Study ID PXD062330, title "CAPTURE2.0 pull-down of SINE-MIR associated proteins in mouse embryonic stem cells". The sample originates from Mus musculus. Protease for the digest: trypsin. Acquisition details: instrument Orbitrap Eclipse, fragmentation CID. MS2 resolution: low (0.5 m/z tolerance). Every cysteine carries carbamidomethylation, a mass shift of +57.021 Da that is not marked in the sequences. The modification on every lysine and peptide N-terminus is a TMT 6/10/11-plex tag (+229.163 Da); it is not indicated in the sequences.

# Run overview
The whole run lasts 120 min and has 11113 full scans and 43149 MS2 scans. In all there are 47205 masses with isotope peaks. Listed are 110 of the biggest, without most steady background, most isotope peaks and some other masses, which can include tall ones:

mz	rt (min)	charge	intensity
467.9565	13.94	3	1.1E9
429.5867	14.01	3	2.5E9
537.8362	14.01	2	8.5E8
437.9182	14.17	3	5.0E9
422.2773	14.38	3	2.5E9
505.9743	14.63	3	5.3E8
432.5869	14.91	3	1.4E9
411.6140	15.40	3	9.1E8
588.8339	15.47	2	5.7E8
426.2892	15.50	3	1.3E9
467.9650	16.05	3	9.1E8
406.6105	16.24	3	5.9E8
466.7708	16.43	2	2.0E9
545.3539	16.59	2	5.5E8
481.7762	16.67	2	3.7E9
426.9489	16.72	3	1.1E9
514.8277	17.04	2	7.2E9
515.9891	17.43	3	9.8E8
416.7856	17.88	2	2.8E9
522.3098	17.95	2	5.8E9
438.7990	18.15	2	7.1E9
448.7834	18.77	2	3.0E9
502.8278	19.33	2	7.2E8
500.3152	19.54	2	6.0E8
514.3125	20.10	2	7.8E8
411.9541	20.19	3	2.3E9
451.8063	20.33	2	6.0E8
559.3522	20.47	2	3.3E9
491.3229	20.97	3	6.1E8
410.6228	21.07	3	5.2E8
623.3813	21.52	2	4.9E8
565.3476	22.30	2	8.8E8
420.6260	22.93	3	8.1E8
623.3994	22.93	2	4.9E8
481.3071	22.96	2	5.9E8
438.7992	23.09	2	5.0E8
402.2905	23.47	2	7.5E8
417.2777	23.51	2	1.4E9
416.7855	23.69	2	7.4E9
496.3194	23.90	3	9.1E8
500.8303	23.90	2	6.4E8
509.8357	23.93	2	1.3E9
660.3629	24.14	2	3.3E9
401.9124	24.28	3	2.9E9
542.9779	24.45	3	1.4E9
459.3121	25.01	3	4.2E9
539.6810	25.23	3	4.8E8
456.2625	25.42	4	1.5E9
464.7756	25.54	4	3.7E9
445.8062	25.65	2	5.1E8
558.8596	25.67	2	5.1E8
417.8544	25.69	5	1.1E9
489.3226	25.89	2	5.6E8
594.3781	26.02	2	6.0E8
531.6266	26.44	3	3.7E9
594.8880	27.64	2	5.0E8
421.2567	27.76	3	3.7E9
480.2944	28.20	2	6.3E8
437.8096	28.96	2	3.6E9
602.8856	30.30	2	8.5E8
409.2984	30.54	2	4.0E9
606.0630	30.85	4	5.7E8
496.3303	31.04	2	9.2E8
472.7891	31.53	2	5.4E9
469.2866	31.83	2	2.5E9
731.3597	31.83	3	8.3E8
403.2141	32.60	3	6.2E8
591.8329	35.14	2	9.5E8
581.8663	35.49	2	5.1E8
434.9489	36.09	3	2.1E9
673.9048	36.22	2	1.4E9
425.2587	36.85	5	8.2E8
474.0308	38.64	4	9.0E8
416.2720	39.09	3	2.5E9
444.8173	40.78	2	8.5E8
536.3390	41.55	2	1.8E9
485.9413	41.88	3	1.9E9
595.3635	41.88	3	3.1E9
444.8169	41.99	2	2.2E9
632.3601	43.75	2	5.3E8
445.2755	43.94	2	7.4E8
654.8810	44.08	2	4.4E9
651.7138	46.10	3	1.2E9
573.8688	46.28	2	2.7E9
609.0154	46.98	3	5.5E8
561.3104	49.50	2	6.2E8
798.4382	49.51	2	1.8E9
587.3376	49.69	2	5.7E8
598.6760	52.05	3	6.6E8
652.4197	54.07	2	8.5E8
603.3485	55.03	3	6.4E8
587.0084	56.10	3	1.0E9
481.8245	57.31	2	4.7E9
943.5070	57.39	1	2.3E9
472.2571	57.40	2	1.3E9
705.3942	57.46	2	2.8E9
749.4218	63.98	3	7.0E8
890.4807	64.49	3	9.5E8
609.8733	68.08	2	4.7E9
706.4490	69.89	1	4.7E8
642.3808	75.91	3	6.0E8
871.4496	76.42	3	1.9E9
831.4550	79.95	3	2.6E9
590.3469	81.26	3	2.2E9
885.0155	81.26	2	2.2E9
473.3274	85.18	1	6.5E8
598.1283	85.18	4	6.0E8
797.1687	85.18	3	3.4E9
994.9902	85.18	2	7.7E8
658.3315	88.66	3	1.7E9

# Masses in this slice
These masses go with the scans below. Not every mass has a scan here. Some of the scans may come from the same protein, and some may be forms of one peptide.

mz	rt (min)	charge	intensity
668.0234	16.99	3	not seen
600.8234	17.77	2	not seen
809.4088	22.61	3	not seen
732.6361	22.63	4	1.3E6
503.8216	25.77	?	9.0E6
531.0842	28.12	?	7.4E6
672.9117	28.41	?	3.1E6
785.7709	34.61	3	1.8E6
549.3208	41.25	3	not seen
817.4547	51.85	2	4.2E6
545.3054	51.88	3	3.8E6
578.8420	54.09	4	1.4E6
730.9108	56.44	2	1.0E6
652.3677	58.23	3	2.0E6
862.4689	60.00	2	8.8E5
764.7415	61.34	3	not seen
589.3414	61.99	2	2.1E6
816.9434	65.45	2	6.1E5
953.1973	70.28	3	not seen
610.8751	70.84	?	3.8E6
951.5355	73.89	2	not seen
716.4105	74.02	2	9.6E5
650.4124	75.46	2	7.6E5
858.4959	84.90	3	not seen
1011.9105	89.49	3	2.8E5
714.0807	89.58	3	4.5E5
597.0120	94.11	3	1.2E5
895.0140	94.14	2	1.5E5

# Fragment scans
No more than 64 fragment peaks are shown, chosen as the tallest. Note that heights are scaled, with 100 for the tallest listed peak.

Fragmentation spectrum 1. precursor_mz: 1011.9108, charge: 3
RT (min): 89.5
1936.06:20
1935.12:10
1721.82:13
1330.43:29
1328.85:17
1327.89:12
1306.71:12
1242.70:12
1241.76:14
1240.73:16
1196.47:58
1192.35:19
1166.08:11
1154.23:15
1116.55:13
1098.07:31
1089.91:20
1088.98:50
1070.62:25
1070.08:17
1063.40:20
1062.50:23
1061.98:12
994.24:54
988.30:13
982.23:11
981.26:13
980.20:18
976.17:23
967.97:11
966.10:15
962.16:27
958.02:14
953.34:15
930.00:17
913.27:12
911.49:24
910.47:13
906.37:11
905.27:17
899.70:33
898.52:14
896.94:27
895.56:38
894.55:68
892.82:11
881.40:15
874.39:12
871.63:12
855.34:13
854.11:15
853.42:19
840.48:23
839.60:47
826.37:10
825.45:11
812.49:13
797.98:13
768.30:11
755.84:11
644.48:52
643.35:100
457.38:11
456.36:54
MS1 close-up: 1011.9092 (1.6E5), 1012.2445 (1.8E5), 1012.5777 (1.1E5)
Peptide call: IIPPQ(+0.98)PMEGLGFLDALNSAPVPGIK
P(correct): 0.60
Alternatives: IIPPQPMEGLGFLDALNSAPVPGIK with an M+1 precursor (0.10); another sequence or form (0.30)
The 1 Da shift has two readings: isotope or deamidation.
Interpreted peaks, taking the likeliest candidate: 643.35 is y4; 839.60 is y6; 910.47 is y7; 456.36 is b2; 1306.71 is b10; 755.84 is b12++; 812.49 is b13++; 962.16 is b16++; 1062.50 is b18++; 1098.07 is b19++; 1196.47 is b21++; 1070.62 is y19-H2O++; 953.34 is b16-H2O++; 1088.98 is b19-H2O++; 457.38 is b2 isotope; 644.48 is y4 isotope; 840.48 is y6 isotope

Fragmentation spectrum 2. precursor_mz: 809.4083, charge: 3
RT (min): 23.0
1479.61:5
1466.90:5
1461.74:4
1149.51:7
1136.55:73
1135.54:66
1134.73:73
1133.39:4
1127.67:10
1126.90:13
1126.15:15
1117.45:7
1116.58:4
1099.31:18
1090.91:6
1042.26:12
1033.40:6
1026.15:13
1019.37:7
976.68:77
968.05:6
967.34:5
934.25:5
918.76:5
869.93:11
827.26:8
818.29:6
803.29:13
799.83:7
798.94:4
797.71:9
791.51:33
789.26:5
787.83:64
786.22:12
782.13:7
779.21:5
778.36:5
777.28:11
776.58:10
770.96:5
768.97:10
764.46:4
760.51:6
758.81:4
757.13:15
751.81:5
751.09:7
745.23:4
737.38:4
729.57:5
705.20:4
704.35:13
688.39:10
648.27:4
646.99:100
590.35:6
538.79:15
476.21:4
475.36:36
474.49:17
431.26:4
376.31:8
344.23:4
Peptide call: NSQEDSEDSEEKDVK
P(correct): 0.99
Interpreted peaks: 376.31 is y1; 475.36 is y2; 590.35 is y3; 474.49 is y4++; 538.79 is y5++; 646.99 is y7++; 704.35 is y8++; 768.97 is y9++; 869.93 is y11++; 1042.26 is y14++; 344.23 is b1; 431.26 is b2; 688.39 is b4; 803.29 is b5; 1019.37 is b7; 1134.73 is b8; 1479.61 is b11; 976.68 is b13++; 1026.15 is b14++; 786.22 is b5-NH3; 1116.58 is b8-H2O; 1117.45 is b8-NH3; 476.21 is y2 isotope

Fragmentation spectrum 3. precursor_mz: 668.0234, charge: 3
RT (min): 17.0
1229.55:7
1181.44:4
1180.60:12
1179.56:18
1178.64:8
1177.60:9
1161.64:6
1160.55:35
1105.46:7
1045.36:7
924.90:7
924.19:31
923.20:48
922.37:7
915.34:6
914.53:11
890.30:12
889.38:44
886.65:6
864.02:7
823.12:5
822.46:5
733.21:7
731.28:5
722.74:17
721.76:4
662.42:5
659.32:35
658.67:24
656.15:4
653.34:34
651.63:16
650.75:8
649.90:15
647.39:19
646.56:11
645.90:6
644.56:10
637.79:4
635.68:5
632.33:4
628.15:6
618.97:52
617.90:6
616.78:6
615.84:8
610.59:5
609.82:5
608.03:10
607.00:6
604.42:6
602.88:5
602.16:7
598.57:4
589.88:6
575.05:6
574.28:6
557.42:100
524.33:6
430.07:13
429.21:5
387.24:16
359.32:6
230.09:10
Peptide call: EGKPQDTETPGQTR
P(correct): 0.99
Interpreted peaks: 659.32 is y6; 889.38 is y8; 1229.55 is y11; 822.46 is y13++; 359.32 is b1; 557.42 is b6++; 608.03 is b7++; 722.74 is b9++; 864.02 is b12++; 914.53 is b13++; 387.24 is b3++ or y3-NH3; 890.30 is y8 isotope

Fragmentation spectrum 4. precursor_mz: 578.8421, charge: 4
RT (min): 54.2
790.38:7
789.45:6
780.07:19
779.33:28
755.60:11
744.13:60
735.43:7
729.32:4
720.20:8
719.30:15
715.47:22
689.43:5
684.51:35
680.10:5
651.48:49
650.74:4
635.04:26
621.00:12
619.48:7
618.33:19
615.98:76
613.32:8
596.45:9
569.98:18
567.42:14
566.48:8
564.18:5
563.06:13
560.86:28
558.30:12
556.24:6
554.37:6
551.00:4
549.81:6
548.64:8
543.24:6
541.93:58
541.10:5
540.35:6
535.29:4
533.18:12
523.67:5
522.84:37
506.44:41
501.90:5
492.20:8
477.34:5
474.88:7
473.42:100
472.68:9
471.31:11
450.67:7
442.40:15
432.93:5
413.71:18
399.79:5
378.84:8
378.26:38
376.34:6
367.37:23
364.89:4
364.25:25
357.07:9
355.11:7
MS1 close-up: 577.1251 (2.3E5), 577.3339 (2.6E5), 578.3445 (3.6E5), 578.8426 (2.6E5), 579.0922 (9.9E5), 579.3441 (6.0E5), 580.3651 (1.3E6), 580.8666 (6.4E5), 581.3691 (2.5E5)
Peptide call: LQFHAGQAWVPDKK
P(correct): 0.99
Interpreted peaks: 376.34 is y1; 367.37 is y2++; 473.42 is y4++; 522.84 is y5++; 615.98 is y6++; 651.48 is y7++; 744.13 is y9++; 779.33 is y10++; 471.31 is b2; 618.33 is b3; 755.60 is b4; 378.26 is b4++; 413.71 is b5++; 442.40 is b6++; 506.44 is b7++; 541.93 is b8++; 635.04 is b9++; 684.51 is b10++; 715.47 is y8++ or y2-H2O; 619.48 is b3 isotope

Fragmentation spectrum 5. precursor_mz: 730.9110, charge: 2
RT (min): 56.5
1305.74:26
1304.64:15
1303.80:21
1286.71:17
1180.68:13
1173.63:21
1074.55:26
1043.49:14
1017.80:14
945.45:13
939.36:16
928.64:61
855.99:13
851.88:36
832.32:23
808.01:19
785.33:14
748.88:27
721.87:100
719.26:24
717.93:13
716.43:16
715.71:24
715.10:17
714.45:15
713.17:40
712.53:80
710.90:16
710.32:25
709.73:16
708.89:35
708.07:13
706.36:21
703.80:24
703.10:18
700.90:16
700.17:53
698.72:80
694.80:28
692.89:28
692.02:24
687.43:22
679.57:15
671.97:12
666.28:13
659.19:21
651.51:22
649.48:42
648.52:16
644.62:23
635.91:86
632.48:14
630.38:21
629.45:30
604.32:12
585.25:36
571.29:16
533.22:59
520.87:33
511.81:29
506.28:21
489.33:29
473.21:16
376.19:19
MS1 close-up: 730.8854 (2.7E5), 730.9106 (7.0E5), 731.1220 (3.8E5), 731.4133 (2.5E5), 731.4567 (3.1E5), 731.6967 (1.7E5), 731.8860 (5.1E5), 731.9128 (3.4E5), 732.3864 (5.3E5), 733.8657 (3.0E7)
Peptide call: STDVAELEVLR
P(correct): 0.99
Interpreted peaks: 629.45 is y5; 928.64 is y8; 1043.49 is y9; 533.22 is b3; 632.48 is b4; 832.32 is b6; 945.45 is b7; 1074.55 is b8; 1173.63 is b9; 1286.71 is b10; 604.32 is a4; 721.87 is prec-H2O++

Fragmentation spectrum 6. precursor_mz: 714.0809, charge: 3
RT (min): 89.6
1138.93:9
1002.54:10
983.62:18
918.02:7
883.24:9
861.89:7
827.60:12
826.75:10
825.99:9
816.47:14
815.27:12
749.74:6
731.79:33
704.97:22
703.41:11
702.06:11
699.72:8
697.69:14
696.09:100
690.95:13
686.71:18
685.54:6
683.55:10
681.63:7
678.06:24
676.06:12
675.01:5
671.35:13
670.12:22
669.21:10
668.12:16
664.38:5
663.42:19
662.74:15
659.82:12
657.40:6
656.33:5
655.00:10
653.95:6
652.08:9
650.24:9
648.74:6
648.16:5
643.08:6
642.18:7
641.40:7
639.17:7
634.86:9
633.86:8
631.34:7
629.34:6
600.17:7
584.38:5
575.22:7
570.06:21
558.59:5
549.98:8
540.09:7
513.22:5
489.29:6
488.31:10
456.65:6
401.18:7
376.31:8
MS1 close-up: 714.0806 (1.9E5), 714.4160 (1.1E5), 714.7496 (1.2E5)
Peptide call: QEGLSAPLLWLQSSLIR
P(correct): 0.99
Interpreted peaks: 401.18 is y3; 488.31 is y4; 575.22 is y5; 703.41 is y6; 816.47 is y7; 1002.54 is y8; 558.59 is y9++; 827.60 is y15++; 657.40 is b4; 815.27 is b6; 513.22 is b8++; 570.06 is b9++; 983.62 is b16++

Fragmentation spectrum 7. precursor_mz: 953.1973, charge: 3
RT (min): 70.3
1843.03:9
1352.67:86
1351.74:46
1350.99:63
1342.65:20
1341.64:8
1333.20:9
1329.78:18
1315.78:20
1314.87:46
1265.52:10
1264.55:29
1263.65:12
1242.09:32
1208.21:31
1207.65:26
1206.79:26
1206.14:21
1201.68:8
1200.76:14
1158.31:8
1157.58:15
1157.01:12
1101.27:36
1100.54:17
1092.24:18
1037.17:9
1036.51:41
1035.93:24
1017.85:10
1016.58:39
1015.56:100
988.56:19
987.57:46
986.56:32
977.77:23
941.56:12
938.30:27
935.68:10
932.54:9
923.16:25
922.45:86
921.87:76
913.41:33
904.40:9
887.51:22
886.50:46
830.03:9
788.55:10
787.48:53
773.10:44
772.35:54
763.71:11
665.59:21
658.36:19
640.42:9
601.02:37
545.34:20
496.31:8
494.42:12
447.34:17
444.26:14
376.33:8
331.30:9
Peptide call: KPANDITSQLEINFGDLGRPGR with an M+1 precursor
P(correct): 0.50
Alternatives: another sequence or form (0.50)
Interpreted peaks: 601.02 is y11++; 444.26 is y12+++; 830.03 is y15++; 1015.56 is b14++; 1158.31 is b17++; 1264.55 is b19++; 1341.64 is b21++; 1333.20 is b21-NH3++ or b21-H2O++

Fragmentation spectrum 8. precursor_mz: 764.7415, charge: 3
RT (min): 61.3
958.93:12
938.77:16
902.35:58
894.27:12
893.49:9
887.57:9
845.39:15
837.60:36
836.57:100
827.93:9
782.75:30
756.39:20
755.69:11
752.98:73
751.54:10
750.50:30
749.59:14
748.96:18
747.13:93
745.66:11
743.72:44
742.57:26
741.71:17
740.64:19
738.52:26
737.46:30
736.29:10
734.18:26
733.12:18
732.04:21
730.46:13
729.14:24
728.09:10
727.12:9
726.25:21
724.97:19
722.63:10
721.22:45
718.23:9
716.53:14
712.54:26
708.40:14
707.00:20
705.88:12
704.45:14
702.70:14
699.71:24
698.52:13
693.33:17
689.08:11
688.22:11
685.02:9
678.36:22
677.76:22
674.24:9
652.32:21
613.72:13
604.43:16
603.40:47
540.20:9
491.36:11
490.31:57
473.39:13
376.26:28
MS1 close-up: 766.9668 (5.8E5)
Peptide call: GTLSSSTSFEQSTFLNK
P(correct): 0.90
Interpreted peaks: 376.26 is y1; 490.31 is y2; 603.40 is y3; 750.50 is y4; 721.22 is b12++; 902.35 is b15++; 958.93 is b16++; 836.57 is b14-H2O++; 473.39 is a3 or y2-NH3; 845.39 is b14++ or b7-H2O; 491.36 is y2 isotope; 604.43 is y3 isotope; 751.54 is y4 isotope

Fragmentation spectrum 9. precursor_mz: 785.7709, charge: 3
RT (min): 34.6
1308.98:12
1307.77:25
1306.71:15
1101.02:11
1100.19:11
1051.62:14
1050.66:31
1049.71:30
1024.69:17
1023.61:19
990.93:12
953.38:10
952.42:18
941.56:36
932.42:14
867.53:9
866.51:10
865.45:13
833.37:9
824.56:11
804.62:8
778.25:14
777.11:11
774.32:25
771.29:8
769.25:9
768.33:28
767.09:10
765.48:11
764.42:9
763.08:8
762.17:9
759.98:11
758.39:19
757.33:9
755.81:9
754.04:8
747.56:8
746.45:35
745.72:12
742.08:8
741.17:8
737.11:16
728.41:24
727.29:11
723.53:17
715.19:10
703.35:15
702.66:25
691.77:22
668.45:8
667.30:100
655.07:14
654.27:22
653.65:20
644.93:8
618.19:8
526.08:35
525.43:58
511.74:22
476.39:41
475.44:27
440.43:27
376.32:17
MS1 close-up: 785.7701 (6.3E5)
Peptide call: KYEAVPADASSSSEVK
P(correct): 0.99
Interpreted peaks: 376.32 is y1; 475.44 is y2; 865.45 is y6; 952.42 is y7; 1023.61 is y8; 1306.71 is y11; 703.35 is y12++; 440.43 is b3++; 1049.71 is b5; 525.43 is b5++; 667.30 is b8++; 702.66 is b9++; 737.11 is b10-H2O++; 953.38 is y7 isotope

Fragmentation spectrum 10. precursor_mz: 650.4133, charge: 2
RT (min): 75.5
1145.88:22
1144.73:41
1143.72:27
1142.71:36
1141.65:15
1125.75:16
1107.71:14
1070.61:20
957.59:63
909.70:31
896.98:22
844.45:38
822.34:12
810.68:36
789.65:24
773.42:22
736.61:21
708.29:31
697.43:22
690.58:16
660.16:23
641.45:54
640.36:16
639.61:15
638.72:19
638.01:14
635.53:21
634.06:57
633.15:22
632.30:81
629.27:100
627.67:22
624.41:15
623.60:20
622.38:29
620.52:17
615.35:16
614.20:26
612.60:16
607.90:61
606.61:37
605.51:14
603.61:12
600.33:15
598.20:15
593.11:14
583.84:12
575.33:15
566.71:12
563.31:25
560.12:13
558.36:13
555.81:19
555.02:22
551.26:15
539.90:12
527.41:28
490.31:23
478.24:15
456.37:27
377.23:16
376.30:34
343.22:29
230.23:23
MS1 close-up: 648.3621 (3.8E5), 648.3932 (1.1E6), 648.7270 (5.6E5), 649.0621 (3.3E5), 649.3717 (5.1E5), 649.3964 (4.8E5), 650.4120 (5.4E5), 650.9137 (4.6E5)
Peptide call: LLALGLVSER
P(correct): 0.99
Interpreted peaks: 490.31 is y4; 773.42 is y7; 844.45 is y8; 957.59 is y9; 343.22 is b1; 456.37 is b2; 527.41 is b3; 640.36 is b4; 697.43 is b5; 810.68 is b6; 909.70 is b7; 1125.75 is b9; 622.38 is b4-H2O; 1107.71 is b9-H2O; 641.45 is prec-H2O++

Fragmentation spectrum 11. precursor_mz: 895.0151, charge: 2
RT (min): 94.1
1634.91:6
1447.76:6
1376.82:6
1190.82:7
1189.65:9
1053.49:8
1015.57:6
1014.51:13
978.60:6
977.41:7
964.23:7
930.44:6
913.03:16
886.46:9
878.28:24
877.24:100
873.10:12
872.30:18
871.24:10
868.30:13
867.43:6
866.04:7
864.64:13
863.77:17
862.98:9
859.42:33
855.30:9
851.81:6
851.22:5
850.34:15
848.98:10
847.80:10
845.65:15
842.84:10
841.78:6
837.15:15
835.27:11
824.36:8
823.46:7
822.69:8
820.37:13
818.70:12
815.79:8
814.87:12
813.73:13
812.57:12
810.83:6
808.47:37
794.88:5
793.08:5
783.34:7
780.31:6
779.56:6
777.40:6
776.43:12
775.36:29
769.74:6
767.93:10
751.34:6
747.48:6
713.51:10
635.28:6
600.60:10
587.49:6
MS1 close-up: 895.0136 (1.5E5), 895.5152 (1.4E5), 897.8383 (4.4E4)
Peptide call: LASVLVSDWMAVIR
P(correct): 0.90
Interpreted peaks: 775.36 is y6; 977.41 is y8; 1189.65 is y10; 600.60 is b4; 713.51 is b5; 812.57 is b6; 1014.51 is b8; 776.43 is y6 isotope; 1015.57 is b8 isotope; 1190.82 is y10 isotope

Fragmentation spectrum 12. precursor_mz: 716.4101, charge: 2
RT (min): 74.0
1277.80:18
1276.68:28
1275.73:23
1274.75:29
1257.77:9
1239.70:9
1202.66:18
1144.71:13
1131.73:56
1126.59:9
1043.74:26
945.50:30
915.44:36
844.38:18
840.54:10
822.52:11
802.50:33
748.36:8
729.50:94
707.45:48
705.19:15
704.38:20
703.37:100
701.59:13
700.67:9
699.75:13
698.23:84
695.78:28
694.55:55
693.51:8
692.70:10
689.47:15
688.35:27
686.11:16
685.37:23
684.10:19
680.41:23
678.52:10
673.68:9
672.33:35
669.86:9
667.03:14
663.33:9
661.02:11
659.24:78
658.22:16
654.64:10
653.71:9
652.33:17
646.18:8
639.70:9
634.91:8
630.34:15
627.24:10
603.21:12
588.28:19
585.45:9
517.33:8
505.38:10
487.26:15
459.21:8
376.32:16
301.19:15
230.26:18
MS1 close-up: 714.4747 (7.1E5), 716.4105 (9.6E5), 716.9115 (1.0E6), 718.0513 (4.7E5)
Peptide call: AWTDVIQTLR
P(correct): 0.99
Interpreted peaks: 517.33 is y4; 630.34 is y5; 729.50 is y6; 844.38 is y7; 945.50 is y8; 1131.73 is y9; 301.19 is b1; 487.26 is b2; 588.28 is b3; 703.37 is b4; 802.50 is b5; 915.44 is b6; 1043.74 is b7; 1144.71 is b8; 1257.77 is b9; 685.37 is b4-H2O; 1126.59 is b8-H2O; 1239.70 is b9-H2O; 459.21 is a2; 707.45 is prec-H2O++; 704.38 is b4 isotope

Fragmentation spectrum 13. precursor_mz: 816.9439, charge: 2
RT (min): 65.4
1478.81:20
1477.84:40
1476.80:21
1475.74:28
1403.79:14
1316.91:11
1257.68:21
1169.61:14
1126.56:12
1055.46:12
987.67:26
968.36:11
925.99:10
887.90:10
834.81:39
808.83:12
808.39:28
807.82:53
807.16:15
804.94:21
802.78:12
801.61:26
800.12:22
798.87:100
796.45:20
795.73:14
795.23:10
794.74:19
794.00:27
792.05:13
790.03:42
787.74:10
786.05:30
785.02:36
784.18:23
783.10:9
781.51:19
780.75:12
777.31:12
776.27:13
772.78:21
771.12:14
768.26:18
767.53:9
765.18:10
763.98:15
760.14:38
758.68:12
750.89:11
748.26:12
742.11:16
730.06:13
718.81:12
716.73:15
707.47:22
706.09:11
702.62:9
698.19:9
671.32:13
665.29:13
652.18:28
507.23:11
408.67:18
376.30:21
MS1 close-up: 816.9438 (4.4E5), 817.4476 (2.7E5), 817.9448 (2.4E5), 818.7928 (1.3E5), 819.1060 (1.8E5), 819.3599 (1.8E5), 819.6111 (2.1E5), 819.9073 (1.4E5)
Peptide call: SFNSFNSLMK
P(correct): 0.99
Interpreted peaks: 376.30 is y1; 507.23 is y2; 707.47 is y4; 1055.46 is y7; 1169.61 is y8; 1316.91 is y9; 665.29 is b4; 1126.56 is b8; 1257.68 is b9; 807.82 is prec-H2O++

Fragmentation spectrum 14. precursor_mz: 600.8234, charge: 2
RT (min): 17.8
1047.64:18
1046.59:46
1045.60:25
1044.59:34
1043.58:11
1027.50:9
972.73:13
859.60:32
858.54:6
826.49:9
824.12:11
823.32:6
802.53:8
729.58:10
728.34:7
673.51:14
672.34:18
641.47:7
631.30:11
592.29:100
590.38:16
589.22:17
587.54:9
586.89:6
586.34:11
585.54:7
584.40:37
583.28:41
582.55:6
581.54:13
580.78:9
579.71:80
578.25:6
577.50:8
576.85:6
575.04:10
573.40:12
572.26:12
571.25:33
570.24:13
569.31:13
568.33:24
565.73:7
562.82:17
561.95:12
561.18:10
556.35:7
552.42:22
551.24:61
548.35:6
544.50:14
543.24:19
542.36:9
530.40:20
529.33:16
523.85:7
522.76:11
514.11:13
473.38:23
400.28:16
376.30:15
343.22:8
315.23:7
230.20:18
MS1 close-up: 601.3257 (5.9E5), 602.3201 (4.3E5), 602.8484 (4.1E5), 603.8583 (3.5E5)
Peptide call: ALEEADAPR
P(correct): 0.85
Alternatives: another sequence or form (0.15)
Interpreted peaks: 343.22 is y3; 529.33 is y5; 543.24 is b3; 672.34 is b4; 858.54 is b6

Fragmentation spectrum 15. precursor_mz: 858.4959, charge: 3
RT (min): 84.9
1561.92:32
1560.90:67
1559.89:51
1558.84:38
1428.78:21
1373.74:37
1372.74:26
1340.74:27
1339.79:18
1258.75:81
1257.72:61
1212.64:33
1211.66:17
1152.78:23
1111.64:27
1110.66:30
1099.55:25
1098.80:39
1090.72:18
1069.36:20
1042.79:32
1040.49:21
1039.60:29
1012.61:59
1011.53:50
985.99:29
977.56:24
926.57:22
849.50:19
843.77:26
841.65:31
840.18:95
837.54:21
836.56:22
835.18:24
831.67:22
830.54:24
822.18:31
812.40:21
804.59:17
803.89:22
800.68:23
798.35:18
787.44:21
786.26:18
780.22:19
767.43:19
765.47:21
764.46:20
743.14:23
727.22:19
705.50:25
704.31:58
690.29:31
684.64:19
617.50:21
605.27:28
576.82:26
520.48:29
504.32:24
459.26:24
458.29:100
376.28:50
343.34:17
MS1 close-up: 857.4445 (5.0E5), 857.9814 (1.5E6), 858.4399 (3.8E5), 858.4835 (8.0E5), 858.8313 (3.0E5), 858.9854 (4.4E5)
Peptide call: QQLGAAQILQSDLLPILTQHR with an M+1 precursor
P(correct): 0.80
Alternatives: another sequence or form (0.20)
Interpreted peaks: 767.43 is y6; 977.56 is y8; 1090.72 is y9; 926.57 is b7; 1039.60 is b8; 520.48 is b8++; 1152.78 is b9; 684.64 is b11++; 458.29 is a2; 798.35 is b6 or b13++; 1040.49 is b8 isotope

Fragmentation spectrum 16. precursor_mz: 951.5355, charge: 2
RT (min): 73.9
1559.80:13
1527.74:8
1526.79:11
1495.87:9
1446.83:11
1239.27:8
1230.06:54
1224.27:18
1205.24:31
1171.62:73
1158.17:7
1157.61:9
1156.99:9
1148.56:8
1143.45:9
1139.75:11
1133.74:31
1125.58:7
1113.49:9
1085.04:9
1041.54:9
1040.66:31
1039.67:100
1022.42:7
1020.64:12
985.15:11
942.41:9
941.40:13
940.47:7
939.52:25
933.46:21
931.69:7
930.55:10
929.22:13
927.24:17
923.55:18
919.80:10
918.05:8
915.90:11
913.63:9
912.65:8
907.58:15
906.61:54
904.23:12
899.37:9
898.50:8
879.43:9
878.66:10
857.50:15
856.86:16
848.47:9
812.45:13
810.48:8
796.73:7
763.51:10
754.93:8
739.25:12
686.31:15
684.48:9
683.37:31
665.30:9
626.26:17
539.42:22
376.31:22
Peptide call: ILTQNIQVIQDTMR
P(correct): 0.90
Interpreted peaks: 763.51 is y6; 1446.83 is y12; 1559.80 is y13; 912.65 is b6; 1139.75 is b8; 1495.87 is b11; 539.42 is b3-H2O; 1022.42 is b7-H2O

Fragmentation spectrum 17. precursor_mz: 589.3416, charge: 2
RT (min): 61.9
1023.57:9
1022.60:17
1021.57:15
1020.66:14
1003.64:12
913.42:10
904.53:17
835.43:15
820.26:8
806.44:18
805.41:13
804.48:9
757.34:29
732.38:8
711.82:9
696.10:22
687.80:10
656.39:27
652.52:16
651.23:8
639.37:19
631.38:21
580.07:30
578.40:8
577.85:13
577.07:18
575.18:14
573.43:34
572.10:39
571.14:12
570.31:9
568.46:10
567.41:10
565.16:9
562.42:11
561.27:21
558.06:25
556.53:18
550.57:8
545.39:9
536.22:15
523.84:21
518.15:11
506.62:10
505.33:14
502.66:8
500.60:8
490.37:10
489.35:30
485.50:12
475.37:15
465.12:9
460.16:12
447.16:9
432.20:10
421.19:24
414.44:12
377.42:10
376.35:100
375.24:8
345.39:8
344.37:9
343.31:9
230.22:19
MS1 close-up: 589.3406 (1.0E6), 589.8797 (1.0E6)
Peptide call: LAVEDFVR
P(correct): 0.90
Interpreted peaks: 421.19 is y3; 536.22 is y4; 835.43 is y7; 343.31 is b1; 757.34 is b5; 904.53 is b6

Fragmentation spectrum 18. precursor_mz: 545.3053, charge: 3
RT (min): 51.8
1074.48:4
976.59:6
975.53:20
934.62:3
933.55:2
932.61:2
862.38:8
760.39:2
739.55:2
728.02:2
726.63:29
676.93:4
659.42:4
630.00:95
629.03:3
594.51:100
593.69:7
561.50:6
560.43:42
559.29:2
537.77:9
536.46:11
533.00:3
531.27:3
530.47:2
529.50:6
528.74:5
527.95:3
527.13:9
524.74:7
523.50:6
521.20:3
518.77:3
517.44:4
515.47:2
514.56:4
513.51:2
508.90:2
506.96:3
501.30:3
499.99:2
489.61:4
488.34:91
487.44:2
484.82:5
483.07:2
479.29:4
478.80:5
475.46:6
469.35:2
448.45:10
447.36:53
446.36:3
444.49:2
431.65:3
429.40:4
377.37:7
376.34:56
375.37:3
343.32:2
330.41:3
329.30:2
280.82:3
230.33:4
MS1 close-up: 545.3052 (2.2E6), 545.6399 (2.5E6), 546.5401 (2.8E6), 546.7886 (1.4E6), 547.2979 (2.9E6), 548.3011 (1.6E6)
Peptide call: DSDEADLVLAK
P(correct): 0.90
Interpreted peaks: 376.34 is y1; 447.36 is y2; 560.43 is y3; 659.42 is y4; 444.49 is y6++; 862.38 is b6; 975.53 is b7; 488.34 is b7++; 1074.48 is b8; 537.77 is b8++; 594.51 is b9++; 630.00 is b10++; 377.37 is y1 isotope; 448.45 is y2 isotope; 561.50 is y3 isotope; 976.59 is b7 isotope

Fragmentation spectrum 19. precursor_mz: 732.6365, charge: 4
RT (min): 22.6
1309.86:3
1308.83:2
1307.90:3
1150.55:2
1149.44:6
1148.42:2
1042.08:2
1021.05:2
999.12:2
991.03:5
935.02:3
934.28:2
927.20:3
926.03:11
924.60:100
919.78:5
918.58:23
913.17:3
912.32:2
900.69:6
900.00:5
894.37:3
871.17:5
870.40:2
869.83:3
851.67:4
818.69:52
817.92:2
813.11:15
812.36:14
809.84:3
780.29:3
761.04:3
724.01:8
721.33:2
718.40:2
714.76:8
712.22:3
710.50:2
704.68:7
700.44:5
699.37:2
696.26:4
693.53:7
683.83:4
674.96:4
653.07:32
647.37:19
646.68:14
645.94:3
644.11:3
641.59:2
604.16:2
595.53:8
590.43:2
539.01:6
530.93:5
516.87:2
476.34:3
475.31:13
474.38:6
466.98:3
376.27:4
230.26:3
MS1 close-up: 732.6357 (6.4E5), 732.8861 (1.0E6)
Relative to scan 2, the neutral mass is about 501.31 Da heavier. The peaks in common include that scan's y1, y2, y3, y4++, y5++ and y7++.
Peptide call: SGKNSQEDSEDSEEKDVK
P(correct): 0.99
Interpreted peaks: 376.27 is y1; 475.31 is y2; 590.43 is y3; 474.38 is y4++; 539.01 is y5++; 647.37 is y7++; 812.36 is y10++; 530.93 is b6++; 595.53 is b7++; 653.07 is b8++; 696.26 is b9++; 761.04 is b10++; 991.03 is b14++; 818.69 is b11++ or b16+++; 476.34 is y2 isotope

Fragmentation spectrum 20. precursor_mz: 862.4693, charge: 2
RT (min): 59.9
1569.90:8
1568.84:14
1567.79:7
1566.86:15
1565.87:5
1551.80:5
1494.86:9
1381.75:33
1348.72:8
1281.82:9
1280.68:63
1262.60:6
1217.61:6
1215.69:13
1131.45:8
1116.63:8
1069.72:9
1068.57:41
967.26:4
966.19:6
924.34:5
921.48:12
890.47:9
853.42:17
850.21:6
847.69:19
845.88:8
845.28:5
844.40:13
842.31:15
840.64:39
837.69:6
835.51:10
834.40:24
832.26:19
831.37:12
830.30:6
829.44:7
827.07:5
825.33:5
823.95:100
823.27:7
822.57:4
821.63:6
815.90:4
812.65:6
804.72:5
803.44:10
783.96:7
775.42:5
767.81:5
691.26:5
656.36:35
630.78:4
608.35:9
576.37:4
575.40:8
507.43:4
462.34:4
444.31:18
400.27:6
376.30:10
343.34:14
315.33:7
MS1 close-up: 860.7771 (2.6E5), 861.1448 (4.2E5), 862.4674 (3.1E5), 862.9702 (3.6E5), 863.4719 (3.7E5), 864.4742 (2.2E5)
Peptide call: ITPDFSPETMK
P(correct): 0.99
Interpreted peaks: 376.30 is y1; 507.43 is y2; 608.35 is y3; 834.40 is y5; 921.48 is y6; 1068.57 is y7; 1280.68 is y9; 1381.75 is y10; 691.26 is y10++; 343.34 is b1; 444.31 is b2; 656.36 is b4; 803.44 is b5; 890.47 is b6; 1116.63 is b8; 1217.61 is b9; 1348.72 is b10; 1262.60 is y9-H2O; 315.33 is a1; 775.42 is a5; 853.42 is prec-H2O++; 835.51 is y5 isotope; 1069.72 is y7 isotope; 1281.82 is y9 isotope

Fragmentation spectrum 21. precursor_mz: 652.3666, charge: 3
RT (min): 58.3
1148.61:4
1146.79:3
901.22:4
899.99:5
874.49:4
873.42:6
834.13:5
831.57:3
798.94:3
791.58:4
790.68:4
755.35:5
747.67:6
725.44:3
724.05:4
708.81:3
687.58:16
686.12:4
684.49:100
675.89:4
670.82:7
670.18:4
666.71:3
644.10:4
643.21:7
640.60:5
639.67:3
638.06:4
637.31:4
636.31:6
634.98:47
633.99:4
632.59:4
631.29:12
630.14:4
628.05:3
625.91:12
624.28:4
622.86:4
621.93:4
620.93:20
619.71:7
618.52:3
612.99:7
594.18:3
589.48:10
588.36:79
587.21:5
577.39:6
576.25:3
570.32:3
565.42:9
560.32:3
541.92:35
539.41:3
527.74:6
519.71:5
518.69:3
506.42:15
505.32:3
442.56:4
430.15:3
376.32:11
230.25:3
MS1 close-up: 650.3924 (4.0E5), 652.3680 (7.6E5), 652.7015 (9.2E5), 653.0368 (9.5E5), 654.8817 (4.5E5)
Compared with scan 4, the neutral mass is about 357.26 Da lighter. Shared peaks include that scan's b3, b4, b7++, b8++, b9++, b10++ and y1. Moved by the same mass, divided by the ion's charge: scan 4's y9++ to 565.42 (y8++ here).
Peptide call: LQFHAGQAWVPDK
P(correct): 0.99
Interpreted peaks: 376.32 is y1; 588.36 is y3; 687.58 is y4; 873.42 is y5; 565.42 is y8++; 618.52 is b3; 755.35 is b4; 506.42 is b7++; 541.92 is b8++; 634.98 is b9++; 684.49 is b10++; 570.32 is y3-H2O; 625.91 is b9-H2O++; 589.48 is y3 isotope; 874.49 is y5 isotope

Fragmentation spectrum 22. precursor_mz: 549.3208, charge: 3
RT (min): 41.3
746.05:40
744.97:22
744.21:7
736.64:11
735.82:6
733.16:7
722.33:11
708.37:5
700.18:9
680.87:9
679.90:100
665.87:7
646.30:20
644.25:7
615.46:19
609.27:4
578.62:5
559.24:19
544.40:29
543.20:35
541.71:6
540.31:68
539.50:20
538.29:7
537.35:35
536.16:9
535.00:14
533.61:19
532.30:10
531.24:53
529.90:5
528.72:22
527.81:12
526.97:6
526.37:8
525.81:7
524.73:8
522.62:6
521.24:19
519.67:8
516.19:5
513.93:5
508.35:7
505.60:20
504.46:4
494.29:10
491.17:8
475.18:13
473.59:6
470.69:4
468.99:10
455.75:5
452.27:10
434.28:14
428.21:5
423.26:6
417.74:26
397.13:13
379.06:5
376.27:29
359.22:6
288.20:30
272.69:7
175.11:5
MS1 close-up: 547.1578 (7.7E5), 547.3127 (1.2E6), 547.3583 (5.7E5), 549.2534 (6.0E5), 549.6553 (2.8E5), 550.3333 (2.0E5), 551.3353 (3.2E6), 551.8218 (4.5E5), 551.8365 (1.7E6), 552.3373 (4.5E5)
Peptide call: EKEAALEELR
P(correct): 0.90
Interpreted peaks: 175.11 is y1; 288.20 is y2; 359.22 is b1; 494.29 is b5++; 615.46 is b7++; 679.90 is b8++; 736.64 is b9++; 543.20 is prec-H2O+++

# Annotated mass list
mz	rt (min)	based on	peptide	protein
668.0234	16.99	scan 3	EGKPQDTETPGQTR	Dppa4
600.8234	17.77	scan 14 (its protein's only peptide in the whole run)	ALEEADAPR	Pcdha6 (rests on one peptide)
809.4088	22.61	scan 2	NSQEDSEDSEEKDVK	Nucks1
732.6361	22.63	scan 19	SGKNSQEDSEDSEEKDVK	Nucks1
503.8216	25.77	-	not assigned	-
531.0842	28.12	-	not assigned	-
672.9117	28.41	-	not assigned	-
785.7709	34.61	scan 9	KYEAVPADASSSSEVK	Dppa4
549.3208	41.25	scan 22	EKEAALEELR	Lrif1
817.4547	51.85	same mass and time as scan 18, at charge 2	DSDEADLVLAK	Cbx3
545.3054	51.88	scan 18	DSDEADLVLAK	Cbx3
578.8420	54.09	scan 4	LQFHAGQAWVPDKK	Dppa4
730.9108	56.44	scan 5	STDVAELEVLR	Timeless
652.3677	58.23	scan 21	LQFHAGQAWVPDK	Dppa4
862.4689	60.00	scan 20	ITPDFSPETMK	Lire1
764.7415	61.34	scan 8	GTLSSSTSFEQSTFLNK	Lrif1
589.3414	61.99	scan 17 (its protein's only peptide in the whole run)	LAVEDFVR	Nom1 (rests on one peptide)
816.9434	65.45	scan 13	SFNSFNSLMK	Lrif1
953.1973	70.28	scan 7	KPANDITSQLEINFGDLGRPGR with an M+1 precursor (uncertain)	Serbp1, if the peptide is right
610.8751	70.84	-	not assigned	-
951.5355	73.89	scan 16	ILTQNIQVIQDTMR	Lire1
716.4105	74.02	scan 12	AWTDVIQTLR	Lire1
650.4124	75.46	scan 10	LLALGLVSER	Timeless
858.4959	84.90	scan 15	QQLGAAQILQSDLLPILTQHR with an M+1 precursor (uncertain)	Timeless, if the peptide is right
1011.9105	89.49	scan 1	IIPPQ(+0.98)PMEGLGFLDALNSAPVPGIK (uncertain)	Ppp1r10, if the peptide is right
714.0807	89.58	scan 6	QEGLSAPLLWLQSSLIR	Timeless
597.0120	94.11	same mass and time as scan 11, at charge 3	LASVLVSDWMAVIR	Ppp1r10
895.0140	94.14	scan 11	LASVLVSDWMAVIR	Ppp1r10

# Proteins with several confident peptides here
- Scans 2 and 19: 2 peptides of Nuclear ubiquitous casein and cyclin-dependent kinase substrate 1 (Nucks1, Q80XU3). These scans cover residues 50-67 of its 234 residues.
- Scans 3, 4, 9 and 21: 4 peptides of Developmental pluripotency-associated protein 4 (Dppa4, Q8CCG4). These scans cover residues 53-66, 205-220 and 242-255 of its 296 residues.
- Scans 5, 6 and 10: 3 peptides of Protein timeless homolog (Timeless, Q9R1X4). These scans cover residues 247-257, 926-935 and 1009-1025 of its 1197 residues. Scan 15 may belong here too.
- Scans 8, 13 and 22: 3 peptides of Ligand-dependent nuclear receptor-interacting factor 1 (Lrif1, Q8CDD9). These scans cover residues 581-590, 691-707 and 739-748 of its 755 residues.
- Scans 12, 16 and 20: 3 peptides of LINE-1 retrotransposable element ORF1 protein (Lire1, P11260). These scans cover residues 163-176, 271-281 and 285-294 of its 357 residues.